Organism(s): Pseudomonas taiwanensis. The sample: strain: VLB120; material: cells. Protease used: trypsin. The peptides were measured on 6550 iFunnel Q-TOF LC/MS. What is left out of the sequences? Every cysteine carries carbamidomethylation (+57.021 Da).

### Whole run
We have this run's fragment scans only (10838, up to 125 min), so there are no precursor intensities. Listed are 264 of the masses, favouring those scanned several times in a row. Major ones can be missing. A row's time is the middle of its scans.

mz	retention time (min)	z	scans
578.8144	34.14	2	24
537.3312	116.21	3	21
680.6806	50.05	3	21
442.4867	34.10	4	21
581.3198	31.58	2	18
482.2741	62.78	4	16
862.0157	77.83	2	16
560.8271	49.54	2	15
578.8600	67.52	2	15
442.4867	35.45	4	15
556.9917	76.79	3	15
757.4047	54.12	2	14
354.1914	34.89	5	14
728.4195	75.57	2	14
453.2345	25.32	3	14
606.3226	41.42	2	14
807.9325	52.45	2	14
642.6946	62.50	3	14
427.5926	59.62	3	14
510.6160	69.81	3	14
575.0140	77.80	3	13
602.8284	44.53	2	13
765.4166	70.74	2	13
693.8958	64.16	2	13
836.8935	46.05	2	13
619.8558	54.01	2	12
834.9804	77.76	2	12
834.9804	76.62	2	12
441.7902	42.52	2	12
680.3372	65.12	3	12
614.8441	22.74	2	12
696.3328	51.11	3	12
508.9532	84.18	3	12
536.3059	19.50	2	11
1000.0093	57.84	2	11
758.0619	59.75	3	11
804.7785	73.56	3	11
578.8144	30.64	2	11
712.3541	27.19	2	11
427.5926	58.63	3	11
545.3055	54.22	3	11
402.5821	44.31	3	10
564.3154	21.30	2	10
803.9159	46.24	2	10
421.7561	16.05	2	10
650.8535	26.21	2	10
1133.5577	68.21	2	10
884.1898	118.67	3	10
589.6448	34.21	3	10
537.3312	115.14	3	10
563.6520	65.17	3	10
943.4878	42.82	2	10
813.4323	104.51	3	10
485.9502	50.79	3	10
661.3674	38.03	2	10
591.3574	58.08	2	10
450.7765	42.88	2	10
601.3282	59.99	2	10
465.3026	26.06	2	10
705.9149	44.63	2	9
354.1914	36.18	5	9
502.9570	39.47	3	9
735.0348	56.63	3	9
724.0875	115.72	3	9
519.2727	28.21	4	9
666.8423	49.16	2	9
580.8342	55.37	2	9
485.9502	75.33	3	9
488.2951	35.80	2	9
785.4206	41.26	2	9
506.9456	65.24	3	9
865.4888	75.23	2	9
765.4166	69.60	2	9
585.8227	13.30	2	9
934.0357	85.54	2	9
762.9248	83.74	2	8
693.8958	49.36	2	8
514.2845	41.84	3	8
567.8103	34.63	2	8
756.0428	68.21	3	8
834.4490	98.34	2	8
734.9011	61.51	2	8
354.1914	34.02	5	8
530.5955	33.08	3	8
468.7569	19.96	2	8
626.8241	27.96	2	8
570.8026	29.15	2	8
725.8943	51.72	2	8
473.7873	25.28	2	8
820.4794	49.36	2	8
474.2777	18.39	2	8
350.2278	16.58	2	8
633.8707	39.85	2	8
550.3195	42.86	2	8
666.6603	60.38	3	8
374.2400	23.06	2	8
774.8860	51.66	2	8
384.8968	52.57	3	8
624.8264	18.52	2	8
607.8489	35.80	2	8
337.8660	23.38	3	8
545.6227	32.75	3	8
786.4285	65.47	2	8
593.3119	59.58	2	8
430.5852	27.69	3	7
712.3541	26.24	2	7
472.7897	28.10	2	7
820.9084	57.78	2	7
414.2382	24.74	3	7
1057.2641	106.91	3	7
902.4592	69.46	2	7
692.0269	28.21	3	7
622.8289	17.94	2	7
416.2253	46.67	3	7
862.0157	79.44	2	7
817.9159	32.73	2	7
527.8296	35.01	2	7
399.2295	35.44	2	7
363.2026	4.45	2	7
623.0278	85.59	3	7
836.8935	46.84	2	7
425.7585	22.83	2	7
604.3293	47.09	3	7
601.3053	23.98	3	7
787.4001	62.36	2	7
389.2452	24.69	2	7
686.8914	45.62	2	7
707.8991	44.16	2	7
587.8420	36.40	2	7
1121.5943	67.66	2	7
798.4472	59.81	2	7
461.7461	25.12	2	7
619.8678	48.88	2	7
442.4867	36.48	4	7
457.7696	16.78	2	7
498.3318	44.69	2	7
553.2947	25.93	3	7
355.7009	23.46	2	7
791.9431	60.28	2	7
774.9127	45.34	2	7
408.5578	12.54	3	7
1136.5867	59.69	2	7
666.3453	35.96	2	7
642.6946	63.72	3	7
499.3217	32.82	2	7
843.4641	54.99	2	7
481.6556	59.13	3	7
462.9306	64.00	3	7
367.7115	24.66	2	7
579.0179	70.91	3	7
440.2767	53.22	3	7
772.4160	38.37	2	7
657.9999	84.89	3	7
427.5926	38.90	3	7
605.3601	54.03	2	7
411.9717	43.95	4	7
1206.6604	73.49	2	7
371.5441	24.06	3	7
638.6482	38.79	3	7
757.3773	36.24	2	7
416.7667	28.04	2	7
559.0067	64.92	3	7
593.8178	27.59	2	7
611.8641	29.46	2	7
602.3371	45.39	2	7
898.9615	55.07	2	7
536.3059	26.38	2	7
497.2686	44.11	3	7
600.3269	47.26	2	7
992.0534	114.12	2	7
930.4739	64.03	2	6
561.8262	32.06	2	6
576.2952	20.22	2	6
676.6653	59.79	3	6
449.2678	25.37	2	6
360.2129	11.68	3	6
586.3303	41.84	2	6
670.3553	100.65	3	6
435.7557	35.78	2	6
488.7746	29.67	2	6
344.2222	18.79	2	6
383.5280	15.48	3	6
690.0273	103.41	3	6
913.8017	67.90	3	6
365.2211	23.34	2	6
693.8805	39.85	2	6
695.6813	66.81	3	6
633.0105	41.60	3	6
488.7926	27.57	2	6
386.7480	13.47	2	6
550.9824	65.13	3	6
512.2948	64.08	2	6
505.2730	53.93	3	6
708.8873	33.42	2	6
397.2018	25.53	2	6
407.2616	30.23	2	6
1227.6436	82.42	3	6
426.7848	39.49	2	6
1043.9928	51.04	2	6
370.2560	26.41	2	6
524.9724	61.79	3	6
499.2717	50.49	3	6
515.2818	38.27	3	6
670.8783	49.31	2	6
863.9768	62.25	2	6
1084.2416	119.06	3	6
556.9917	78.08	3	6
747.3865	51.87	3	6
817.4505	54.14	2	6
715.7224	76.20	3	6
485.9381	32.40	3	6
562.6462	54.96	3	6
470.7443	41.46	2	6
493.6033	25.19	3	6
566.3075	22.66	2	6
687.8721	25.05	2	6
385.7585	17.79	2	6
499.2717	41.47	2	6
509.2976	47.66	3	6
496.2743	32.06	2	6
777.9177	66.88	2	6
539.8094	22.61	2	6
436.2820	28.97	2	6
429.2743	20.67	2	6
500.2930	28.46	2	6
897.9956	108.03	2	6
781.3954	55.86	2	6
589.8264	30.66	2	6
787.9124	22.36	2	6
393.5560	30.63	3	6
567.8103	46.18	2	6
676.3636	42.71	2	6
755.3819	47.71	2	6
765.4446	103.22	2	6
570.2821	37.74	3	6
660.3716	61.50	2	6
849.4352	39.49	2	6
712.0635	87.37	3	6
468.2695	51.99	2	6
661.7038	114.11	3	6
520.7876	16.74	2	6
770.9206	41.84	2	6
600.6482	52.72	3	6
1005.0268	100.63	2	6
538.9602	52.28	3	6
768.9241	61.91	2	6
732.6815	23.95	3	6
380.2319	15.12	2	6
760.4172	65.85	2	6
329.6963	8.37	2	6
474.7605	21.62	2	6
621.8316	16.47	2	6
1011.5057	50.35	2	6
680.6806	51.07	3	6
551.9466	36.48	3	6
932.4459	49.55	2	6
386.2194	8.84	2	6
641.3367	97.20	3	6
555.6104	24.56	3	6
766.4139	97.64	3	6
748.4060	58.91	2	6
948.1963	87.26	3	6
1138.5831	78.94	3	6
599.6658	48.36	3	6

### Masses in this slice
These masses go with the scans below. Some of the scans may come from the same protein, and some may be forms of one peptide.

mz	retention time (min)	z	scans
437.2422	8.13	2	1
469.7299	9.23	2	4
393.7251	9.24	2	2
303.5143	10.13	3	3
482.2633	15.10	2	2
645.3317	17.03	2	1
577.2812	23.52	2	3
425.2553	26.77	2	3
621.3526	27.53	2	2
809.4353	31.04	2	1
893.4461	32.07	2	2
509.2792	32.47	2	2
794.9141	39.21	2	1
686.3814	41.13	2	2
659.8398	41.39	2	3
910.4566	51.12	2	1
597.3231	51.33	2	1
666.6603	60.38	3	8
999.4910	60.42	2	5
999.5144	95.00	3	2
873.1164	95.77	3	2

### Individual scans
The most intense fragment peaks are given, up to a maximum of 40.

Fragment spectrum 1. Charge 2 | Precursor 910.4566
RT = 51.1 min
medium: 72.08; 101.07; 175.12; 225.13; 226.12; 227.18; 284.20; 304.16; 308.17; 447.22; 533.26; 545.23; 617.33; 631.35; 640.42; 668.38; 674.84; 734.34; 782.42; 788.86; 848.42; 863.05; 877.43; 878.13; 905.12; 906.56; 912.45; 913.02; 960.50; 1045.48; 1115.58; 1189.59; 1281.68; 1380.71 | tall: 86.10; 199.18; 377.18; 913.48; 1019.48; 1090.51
Peak annotations: 175.12 is y1 | 377.18 is y3 | 533.26 is y5 | 848.42 is y8 | 1019.48 is y10 | 1090.51 is y11 | 1189.59 is y12 | 227.18 is b2 | 284.20 is b3 | 631.35 is b6 | 788.86 is y16-NH3++ | 199.18 is a2 | 447.22 is internal LGFE | 72.08 is imm. V | 86.10 is imm. L/I
Possible peptides:
  LLGFEAVAGNSLDGVSDR (99%)

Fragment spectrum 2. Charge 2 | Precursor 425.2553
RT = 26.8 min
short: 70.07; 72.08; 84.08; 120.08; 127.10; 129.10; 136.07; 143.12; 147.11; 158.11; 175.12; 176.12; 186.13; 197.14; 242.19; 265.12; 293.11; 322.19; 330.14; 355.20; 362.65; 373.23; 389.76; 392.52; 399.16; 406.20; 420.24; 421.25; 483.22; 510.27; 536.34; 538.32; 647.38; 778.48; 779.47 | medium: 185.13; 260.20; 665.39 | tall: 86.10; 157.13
Peak annotations: 147.11 is y1 | 260.20 is y2 | 536.34 is y4 | 665.39 is y5 | 778.48 is y6 | 185.13 is b2 | 129.10 is y1-H2O | 242.19 is y2-H2O | 647.38 is y5-H2O | 157.13 is a2 | 265.12 is internal EY-CO | 293.11 is internal EY | 406.20 is internal IEY | 84.08 is imm. K-NH3 | 86.10 is imm. L/I | 136.07 is imm. Y | 186.13 is b2 isotope
Possible peptides:
  AIEYLLK (98%)

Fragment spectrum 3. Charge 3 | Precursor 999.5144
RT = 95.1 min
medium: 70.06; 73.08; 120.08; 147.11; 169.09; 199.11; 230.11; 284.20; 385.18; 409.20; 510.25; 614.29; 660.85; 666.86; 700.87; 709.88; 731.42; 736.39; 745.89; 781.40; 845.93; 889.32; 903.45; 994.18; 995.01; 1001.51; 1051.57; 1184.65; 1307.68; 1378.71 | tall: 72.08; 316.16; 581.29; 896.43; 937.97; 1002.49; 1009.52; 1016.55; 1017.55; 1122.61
Peak annotations: 147.11 is y1 | 409.20 is y3 | 510.25 is y4 | 581.29 is y5 | 781.40 is y7 | 896.43 is y8 | 1009.52 is y9 | 1122.61 is y10 | 1307.68 is y12 | 1378.71 is y13 | 731.42 is b7 | 1016.55 is b10 | 1184.65 is b12 | 709.88 is b14++ | 937.97 is b19++ | 700.87 is b14-H2O++ | 736.39 is b15-H2O++ | 316.16 is internal PAF | 70.06 is imm. P | 72.08 is imm. V | 120.08 is imm. F | 1017.55 is b10 isotope
Possible peptides:
  LAAHPQIGEVPAFSAEANALLDSLATDFK (99%)

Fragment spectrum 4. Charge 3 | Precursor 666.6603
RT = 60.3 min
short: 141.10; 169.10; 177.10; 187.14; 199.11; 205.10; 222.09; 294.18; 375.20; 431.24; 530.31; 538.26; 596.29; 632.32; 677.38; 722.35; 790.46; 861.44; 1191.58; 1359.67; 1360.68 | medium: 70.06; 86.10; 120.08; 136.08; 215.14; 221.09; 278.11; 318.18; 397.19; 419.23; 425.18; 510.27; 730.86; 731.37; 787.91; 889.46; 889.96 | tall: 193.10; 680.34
Peak annotations: 294.18 is y2 | 431.24 is y3 | 530.31 is y4 | 677.38 is y5 | 790.46 is y6 | 1191.58 is y11 | 596.29 is y11++ | 1359.67 is y13 | 680.34 is y13++ | 730.86 is y14++ | 889.46 is y17++ | 221.09 is b2 | 278.11 is b3 | 425.18 is b4 | 538.26 is b5 | 722.35 is y14-NH3++ | 193.10 is a2 | 397.19 is a4 | 510.27 is a5 | 141.10 is internal PA-CO | 169.10 is internal PA | 177.10 is internal GF-CO | 187.14 is internal IT-CO | 205.10 is internal GF | 215.14 is internal IT | 318.18 is internal GFI | 419.23 is internal GFIT | 70.06 is imm. P | 86.10 is imm. L/I | 120.08 is imm. F | 136.08 is imm. Y | 731.37 is y14++ isotope | 889.96 is y17++ isotope | 1360.68 is y13 isotope
Possible peptides:
  GYGFITPAGGGDDLFVHFK (99%)

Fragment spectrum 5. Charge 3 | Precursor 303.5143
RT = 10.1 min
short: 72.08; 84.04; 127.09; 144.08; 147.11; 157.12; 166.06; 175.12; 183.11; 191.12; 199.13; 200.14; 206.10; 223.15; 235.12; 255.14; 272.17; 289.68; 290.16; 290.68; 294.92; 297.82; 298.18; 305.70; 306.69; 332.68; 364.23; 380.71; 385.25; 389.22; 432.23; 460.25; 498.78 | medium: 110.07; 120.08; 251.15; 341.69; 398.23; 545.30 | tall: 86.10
Peak annotations: 147.11 is y1 | 389.22 is y4 | 545.30 is y6 | 341.69 is y7++ | 398.23 is y8++ | 364.23 is b3 | 223.15 is internal LH-CO | 251.15 is internal LH | 72.08 is imm. V | 86.10 is imm. L/I | 110.07 is imm. H
Possible peptides:
  LLHGVANGK (65%)

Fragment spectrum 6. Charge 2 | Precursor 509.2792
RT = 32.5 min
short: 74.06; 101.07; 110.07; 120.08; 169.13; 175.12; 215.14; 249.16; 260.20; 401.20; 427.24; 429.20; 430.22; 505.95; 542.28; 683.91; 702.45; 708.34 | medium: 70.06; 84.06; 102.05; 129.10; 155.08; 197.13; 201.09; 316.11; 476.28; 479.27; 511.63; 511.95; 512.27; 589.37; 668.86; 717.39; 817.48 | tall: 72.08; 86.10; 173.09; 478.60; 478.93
Peak annotations: 175.12 is y1 | 476.28 is y4 | 589.37 is y5 | 702.45 is y6 | 817.48 is y7 | 316.11 is b3 | 429.20 is b4 | 542.28 is b5 | 173.09 is a2 | 401.20 is a4 | 74.06 is imm. T | 86.10 is imm. L/I | 102.05 is imm. E
Possible peptides:
  AEDLLSTLR (99%)

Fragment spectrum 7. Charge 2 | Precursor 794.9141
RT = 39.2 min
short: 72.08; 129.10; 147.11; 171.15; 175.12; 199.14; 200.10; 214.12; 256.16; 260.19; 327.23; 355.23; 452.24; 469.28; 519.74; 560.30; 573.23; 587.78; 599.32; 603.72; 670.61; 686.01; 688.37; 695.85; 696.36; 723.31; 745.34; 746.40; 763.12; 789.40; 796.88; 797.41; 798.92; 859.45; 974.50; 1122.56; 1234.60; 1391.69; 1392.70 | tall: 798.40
Peak annotations: 147.11 is y1 | 260.19 is y2 | 560.30 is y5 | 688.37 is y6 | 1234.60 is y11 | 695.85 is y13++ | 199.14 is b2 | 256.16 is b3 | 355.23 is b4 | 469.28 is b5 | 129.10 is y1-H2O | 452.24 is b5-NH3 | 599.32 is b6-NH3 | 171.15 is a2 | 72.08 is imm. V
Possible peptides:
  VVGVNFDGLQGQDLK (99%)

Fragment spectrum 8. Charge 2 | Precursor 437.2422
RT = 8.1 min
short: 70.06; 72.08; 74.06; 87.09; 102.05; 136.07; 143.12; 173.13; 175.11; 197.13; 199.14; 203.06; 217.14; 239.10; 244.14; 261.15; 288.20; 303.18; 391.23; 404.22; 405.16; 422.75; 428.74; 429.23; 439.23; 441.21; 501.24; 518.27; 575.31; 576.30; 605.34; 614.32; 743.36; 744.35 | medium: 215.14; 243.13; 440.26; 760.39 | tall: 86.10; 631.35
Peak annotations: 303.18 is y2 | 404.22 is y3 | 518.27 is y4 | 631.35 is y5 | 760.39 is y6 | 243.13 is b2 | 501.24 is y4-NH3 | 614.32 is y5-NH3 | 743.36 is y6-NH3 | 215.14 is a2 | 74.06 is imm. T | 86.10 is imm. L/I | 102.05 is imm. E
Possible peptides:
  LEINTQR (99%)

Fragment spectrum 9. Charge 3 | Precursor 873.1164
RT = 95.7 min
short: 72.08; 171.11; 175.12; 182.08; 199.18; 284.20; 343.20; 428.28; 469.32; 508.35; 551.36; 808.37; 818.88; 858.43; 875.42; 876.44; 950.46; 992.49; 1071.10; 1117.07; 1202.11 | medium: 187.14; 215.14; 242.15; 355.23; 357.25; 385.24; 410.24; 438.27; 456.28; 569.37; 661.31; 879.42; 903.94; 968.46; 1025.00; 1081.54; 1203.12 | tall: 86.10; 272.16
Peak annotations: 175.12 is y1 | 661.31 is y5 | 808.37 is y6 | 879.42 is y7 | 992.49 is y8 | 818.88 is y14++ | 875.42 is y15++ | 903.94 is y16++ | 968.46 is y17++ | 1025.00 is y18++ | 1081.54 is y19++ | 1117.07 is y20++ | 1202.11 is y22++ | 215.14 is b2 | 272.16 is b3 | 385.24 is b4 | 456.28 is b5 | 569.37 is b6 | 438.27 is b5-H2O | 551.36 is b6-H2O | 187.14 is a2 | 357.25 is a4 | 428.28 is a5 | 171.11 is internal LG | 242.15 is internal GLA | 284.20 is internal LGL | 355.23 is internal LGLA | 86.10 is imm. L/I
Possible peptides:
  TLGLALLEGLSDEEALLAFGEHYR (99%)

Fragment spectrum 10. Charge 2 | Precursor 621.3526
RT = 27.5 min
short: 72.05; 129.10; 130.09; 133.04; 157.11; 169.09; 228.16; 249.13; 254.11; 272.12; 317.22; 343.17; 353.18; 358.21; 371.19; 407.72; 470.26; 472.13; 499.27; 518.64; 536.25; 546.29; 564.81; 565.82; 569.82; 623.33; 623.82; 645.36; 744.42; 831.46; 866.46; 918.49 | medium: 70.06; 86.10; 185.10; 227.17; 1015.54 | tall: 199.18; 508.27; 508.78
Peak annotations: 317.22 is y3 | 546.29 is y5 | 645.36 is y6 | 744.42 is y7 | 831.46 is y8 | 918.49 is y9 | 1015.54 is y10 | 508.27 is y10++ | 564.81 is y11++ | 227.17 is b2 | 129.10 is y1-H2O | 130.09 is y1-NH3 | 407.72 is y8-NH3++ | 499.27 is y10-H2O++ | 199.18 is a2 | 254.11 is internal PSS-H2O | 272.12 is internal PSS | 371.19 is internal PSSV | 470.26 is internal PSSVV | 70.06 is imm. P | 86.10 is imm. L/I | 508.78 is y10++ isotope
Possible peptides:
  ILPSSVVNDAVK (99%)

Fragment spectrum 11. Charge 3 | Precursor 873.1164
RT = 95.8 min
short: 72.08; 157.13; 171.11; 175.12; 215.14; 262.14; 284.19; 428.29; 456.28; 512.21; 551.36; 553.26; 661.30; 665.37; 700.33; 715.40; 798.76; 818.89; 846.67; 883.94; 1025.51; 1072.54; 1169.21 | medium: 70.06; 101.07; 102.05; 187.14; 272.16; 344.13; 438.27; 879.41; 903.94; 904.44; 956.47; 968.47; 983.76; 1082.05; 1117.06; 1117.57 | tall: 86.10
Same precursor as scan 9 and at about the same time. Recurring here: that scan's b5, y1, y5, y7, y14++, y16++, y17++ and y20++.
Peak annotations: 175.12 is y1 | 661.30 is y5 | 879.41 is y7 | 818.89 is y14++ | 903.94 is y16++ | 968.47 is y17++ | 1117.06 is y20++ | 215.14 is b2 | 272.16 is b3 | 456.28 is b5 | 1072.54 is y19-H2O++ | 438.27 is b5-H2O | 551.36 is b6-H2O | 187.14 is a2 | 428.29 is a5 | 171.11 is internal LG | 284.19 is internal LGL | 86.10 is imm. L/I | 102.05 is imm. E | 904.44 is y16++ isotope | 1117.57 is y20++ isotope
Possible peptides:
  TLGLALLEGLSDEEALLAFGEHYR (90%)

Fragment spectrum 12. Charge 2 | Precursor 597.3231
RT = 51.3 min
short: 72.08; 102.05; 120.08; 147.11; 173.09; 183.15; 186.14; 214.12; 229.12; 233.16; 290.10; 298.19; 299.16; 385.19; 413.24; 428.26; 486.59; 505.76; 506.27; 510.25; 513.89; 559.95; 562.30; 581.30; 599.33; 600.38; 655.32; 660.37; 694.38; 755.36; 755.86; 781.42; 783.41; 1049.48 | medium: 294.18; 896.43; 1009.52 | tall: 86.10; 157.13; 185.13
Relative to scan 3, this peptide measures about 1802.89 Da lighter. Recurring here: scan 3's y1, y4, y5, y7, y8 and y9.
Peak annotations: 147.11 is y1 | 294.18 is y2 | 510.25 is y4 | 581.30 is y5 | 694.38 is y6 | 781.42 is y7 | 896.43 is y8 | 1009.52 is y9 | 185.13 is b2 | 413.24 is b4 | 157.13 is a2 | 173.09 is internal AT | 229.12 is internal LD | 86.10 is imm. L/I | 120.08 is imm. F
Possible peptides:
  ALLDSLATDFK (99%)

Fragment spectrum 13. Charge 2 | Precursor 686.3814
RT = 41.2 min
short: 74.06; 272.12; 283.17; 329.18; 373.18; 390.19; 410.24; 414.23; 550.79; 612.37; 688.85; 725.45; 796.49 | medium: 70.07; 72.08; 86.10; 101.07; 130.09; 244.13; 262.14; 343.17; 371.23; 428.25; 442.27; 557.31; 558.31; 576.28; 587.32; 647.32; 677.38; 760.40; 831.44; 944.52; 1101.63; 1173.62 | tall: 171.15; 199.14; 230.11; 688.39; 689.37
Peak annotations: 262.14 is y2 | 390.19 is y3 | 576.28 is y4 | 647.32 is y5 | 760.40 is y6 | 831.44 is y7 | 944.52 is y8 | 1173.62 is y10 | 587.32 is y10++ | 199.14 is b2 | 428.25 is b4 | 612.37 is b6 | 725.45 is b7 | 796.49 is b8 | 130.09 is y1-NH3 | 244.13 is y2-H2O | 410.24 is b4-H2O | 171.15 is a2 | 677.38 is precursor-H2O++ | 230.11 is internal TQ | 329.18 is internal VTQ | 414.23 is internal TQLA | 442.27 is internal VTQL | 72.08 is imm. V | 74.06 is imm. T | 86.10 is imm. L/I | 101.07 is imm. Q
Possible peptides:
  VVTQLALAWQDK (99%)

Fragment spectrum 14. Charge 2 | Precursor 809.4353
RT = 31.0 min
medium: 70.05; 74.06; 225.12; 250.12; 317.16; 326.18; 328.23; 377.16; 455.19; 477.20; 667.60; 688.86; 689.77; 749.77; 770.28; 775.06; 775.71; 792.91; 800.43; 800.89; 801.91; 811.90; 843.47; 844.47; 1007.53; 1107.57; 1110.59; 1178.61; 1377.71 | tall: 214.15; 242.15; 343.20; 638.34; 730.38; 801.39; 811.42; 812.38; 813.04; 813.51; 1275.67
Peak annotations: 730.38 is y8 | 843.47 is y9 | 1107.57 is y11 | 1178.61 is y12 | 1275.67 is y13 | 638.34 is y13++ | 688.86 is y14++ | 242.15 is b2 | 343.20 is b3 | 225.12 is b2-NH3 | 214.15 is a2 | 800.43 is precursor-H2O++ | 74.06 is imm. T
Possible peptides:
  QLTPATYIGNAAAQAK (90%)

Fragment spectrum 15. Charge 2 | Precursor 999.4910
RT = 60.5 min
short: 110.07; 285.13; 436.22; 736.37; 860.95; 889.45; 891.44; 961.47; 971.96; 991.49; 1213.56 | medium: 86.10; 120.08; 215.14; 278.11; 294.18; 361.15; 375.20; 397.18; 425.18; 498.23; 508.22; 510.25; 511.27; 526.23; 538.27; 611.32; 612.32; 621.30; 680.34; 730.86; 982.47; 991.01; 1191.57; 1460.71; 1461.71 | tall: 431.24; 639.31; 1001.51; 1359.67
Same neutral mass as scan 4, at another charge and at about the same time. The peaks in common include scan 4's b5, y2, y3, y11, y13, y13++, y14++ and y17++.
Peak annotations: 294.18 is y2 | 431.24 is y3 | 1191.57 is y11 | 1359.67 is y13 | 680.34 is y13++ | 1460.71 is y14 | 730.86 is y14++ | 889.45 is y17++ | 278.11 is b3 | 425.18 is b4 | 538.27 is b5 | 639.31 is b6 | 621.30 is b6-H2O | 397.18 is a4 | 611.32 is a6 | 215.14 is internal IT | 285.13 is internal HF | 86.10 is imm. L/I | 110.07 is imm. H | 120.08 is imm. F | 1461.71 is y14 isotope
Possible peptides:
  GYGFITPAGGGDDLFVHFK (99%)

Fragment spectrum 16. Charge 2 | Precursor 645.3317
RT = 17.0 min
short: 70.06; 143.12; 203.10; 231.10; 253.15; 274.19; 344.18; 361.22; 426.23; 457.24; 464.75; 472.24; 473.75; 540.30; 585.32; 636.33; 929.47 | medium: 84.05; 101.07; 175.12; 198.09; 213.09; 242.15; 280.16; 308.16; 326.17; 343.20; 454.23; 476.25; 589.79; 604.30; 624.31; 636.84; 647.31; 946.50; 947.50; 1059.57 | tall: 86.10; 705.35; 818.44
Peak annotations: 175.12 is y1 | 274.19 is y2 | 361.22 is y3 | 476.25 is y4 | 604.30 is y5 | 705.35 is y6 | 818.44 is y7 | 946.50 is y8 | 473.75 is y8++ | 1059.57 is y9 | 231.10 is b2 | 344.18 is b3 | 472.24 is b4 | 585.32 is b5 | 929.47 is b8 | 464.75 is y8-H2O++ | 213.09 is b2-H2O | 326.17 is b3-H2O | 454.23 is b4-H2O | 203.10 is a2 | 636.33 is precursor-H2O++ | 636.84 is precursor-NH3++ | 242.15 is internal LQ | 343.20 is internal TLQ | 84.05 is imm. E-H2O | 86.10 is imm. L/I | 101.07 is imm. Q
Possible peptides:
  ETLQLTQDSVR (99%)

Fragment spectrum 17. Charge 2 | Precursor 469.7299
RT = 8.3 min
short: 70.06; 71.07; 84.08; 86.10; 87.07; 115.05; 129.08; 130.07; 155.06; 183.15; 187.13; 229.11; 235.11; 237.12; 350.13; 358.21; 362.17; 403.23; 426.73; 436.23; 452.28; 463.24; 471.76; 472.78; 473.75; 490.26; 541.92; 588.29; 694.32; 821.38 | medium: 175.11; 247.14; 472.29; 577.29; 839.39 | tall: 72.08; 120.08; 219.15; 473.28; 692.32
Peak annotations: 403.23 is y3 | 490.26 is y4 | 577.29 is y5 | 692.32 is y6 | 839.39 is y7 | 247.14 is b2 | 362.17 is b3 | 237.12 is y4-NH3++ | 821.38 is y7-H2O | 219.15 is a2 | 72.08 is imm. V | 120.08 is imm. F
Possible peptides:
  VFDSSVER (99%)

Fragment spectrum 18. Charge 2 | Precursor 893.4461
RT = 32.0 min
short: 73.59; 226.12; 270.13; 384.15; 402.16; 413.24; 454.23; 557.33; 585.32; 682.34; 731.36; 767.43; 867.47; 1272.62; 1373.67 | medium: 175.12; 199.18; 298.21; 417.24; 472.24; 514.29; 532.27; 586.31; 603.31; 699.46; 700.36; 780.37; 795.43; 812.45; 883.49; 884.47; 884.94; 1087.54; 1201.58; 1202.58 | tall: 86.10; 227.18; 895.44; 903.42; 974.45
Peak annotations: 175.12 is y1 | 417.24 is y3 | 532.27 is y4 | 603.31 is y5 | 731.36 is y6 | 903.42 is y8 | 974.45 is y9 | 1087.54 is y10 | 1201.58 is y11 | 1272.62 is y12 | 1373.67 is y13 | 780.37 is y15++ | 227.18 is b2 | 298.21 is b3 | 413.24 is b4 | 514.29 is b5 | 585.32 is b6 | 812.45 is b8 | 883.49 is b9 | 682.34 is b7-NH3 | 795.43 is b8-NH3 | 199.18 is a2 | 557.33 is a6 | 884.94 is precursor-NH3++ | 402.16 is internal DTAN | 86.10 is imm. L/I | 1202.58 is y11 isotope
Possible peptides:
  LLADTANLAGDQADELR (99%)

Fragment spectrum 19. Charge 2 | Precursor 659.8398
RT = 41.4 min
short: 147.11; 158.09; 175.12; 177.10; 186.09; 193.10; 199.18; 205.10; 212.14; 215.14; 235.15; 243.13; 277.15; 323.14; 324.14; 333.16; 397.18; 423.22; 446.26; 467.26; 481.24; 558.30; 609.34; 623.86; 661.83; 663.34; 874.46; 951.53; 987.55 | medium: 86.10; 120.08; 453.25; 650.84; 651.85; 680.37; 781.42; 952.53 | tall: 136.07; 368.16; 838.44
Peak annotations: none
Possible peptides: none found

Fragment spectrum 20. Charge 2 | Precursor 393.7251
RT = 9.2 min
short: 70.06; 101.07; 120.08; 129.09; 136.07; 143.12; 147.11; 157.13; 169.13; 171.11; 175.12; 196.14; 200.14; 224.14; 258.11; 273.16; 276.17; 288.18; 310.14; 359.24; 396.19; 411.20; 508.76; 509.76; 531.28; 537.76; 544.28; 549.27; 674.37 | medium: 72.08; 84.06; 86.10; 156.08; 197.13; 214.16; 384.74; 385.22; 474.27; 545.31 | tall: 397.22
Peak annotations: 175.12 is y1 | 359.24 is y3 | 474.27 is y4 | 545.31 is y5 | 273.16 is y5++ | 224.14 is b2-H2O | 101.07 is a1 | 214.16 is a2 | 258.11 is internal ADA | 86.10 is imm. L/I
Possible peptides:
  QIADAIR (65%)

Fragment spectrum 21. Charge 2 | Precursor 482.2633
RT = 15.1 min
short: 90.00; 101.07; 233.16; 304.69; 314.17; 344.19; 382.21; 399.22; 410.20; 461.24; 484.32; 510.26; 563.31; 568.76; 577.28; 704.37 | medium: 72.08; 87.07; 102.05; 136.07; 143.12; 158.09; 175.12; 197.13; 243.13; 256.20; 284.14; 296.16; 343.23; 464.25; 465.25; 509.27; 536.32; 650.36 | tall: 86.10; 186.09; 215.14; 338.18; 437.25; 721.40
Peak annotations: 175.12 is y1 | 338.18 is y2 | 437.25 is y3 | 536.32 is y4 | 650.36 is y5 | 721.40 is y6 | 243.13 is b2 | 314.17 is b3 | 158.09 is y1-NH3 | 704.37 is y6-NH3 | 296.16 is b3-H2O | 410.20 is b4-H2O | 509.27 is b5-H2O | 102.05 is a1 | 215.14 is a2 | 186.09 is internal AN | 72.08 is imm. V | 86.10 is imm. L/I | 136.07 is imm. Y
Possible peptides:
  ELANVVYR (99%)

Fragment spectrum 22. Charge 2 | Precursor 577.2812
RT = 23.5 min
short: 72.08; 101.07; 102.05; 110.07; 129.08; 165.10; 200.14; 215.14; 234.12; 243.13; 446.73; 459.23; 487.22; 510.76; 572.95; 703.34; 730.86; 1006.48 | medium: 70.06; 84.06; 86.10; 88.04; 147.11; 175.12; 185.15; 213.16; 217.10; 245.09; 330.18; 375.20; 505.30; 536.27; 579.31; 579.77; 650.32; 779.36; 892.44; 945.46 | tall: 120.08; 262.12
Peak annotations: 147.11 is y1 | 536.27 is y4 | 650.32 is y5 | 779.36 is y6 | 892.44 is y7 | 446.73 is y7++ | 1006.48 is y8 | 262.12 is b2 | 375.20 is b3 | 245.09 is b2-NH3 | 487.22 is b4-NH3 | 234.12 is a2 | 215.14 is internal IE-CO | 243.13 is internal IE | 70.06 is imm. P | 86.10 is imm. L/I | 102.05 is imm. E | 120.08 is imm. F
Possible peptides:
  FNIENPYEK (90%)

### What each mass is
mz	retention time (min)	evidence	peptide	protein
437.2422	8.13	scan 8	LEINTQR	purB
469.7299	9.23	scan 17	VFDSSVER	Peptidyl-prolyl cis-trans isomerase (A0A7L9GPM4)
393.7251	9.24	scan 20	QIADAIR (uncertain)	purB, if the peptide is right
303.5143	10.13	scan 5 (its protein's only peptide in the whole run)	LLHGVANGK (uncertain)	astE, if the peptide is right (rests on one peptide)
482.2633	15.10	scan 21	ELANVVYR	purB
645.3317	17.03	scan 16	ETLQLTQDSVR	DUF883 domain-containing protein (A0A7L9G9S6)
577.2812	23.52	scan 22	FNIENPYEK	purB
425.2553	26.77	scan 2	AIEYLLK	purB
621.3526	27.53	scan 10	ILPSSVVNDAVK	rdgC
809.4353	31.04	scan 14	QLTPATYIGNAAAQAK	purB
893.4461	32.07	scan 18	LLADTANLAGDQADELR	DUF883 domain-containing protein (A0A7L9G9S6)
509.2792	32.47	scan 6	AEDLLSTLR	rdgC
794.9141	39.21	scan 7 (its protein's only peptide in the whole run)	VVGVNFDGLQGQDLK	TlpA family protein disulfide reductase (A0ABR6V6R5) (rests on one peptide)
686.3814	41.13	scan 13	VVTQLALAWQDK	rdgC
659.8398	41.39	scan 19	unknown	-
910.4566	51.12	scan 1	LLGFEAVAGNSLDGVSDR	argH
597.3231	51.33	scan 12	ALLDSLATDFK	purB
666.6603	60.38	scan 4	GYGFITPAGGGDDLFVHFK	Cold-shock protein (A0ABR6VCA9)
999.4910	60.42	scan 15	GYGFITPAGGGDDLFVHFK	Cold-shock protein (A0ABR6VCA9)
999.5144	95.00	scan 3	LAAHPQIGEVPAFSAEANALLDSLATDFK	purB
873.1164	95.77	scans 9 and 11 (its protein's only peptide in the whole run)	TLGLALLEGLSDEEALLAFGEHYR	HopJ type III effector protein (A0ABR6VB04) (rests on one peptide)

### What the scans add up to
- Scans 2, 3, 8, 12, 14, 21 and 22: 7 peptides of Adenylosuccinate lyase (purB, A0ABR6V1E4). These scans cover residues 47-75, 95-101, 183-190, 368-374, 397-405 and 439-454 of its 456 residues. Scan 20 may belong here too.
- Scans 6, 10 and 13: 3 peptides of Recombination-associated protein RdgC (rdgC, A0A7L9GN01). These scans cover residues 74-85, 147-155 and 228-239 of its 306 residues.
- Scans 16 and 18: 2 peptides of DUF883 domain-containing protein (ICN73_14720, A0A7L9G9S6). These scans cover residues 27-43 and 55-65 of its 104 residues.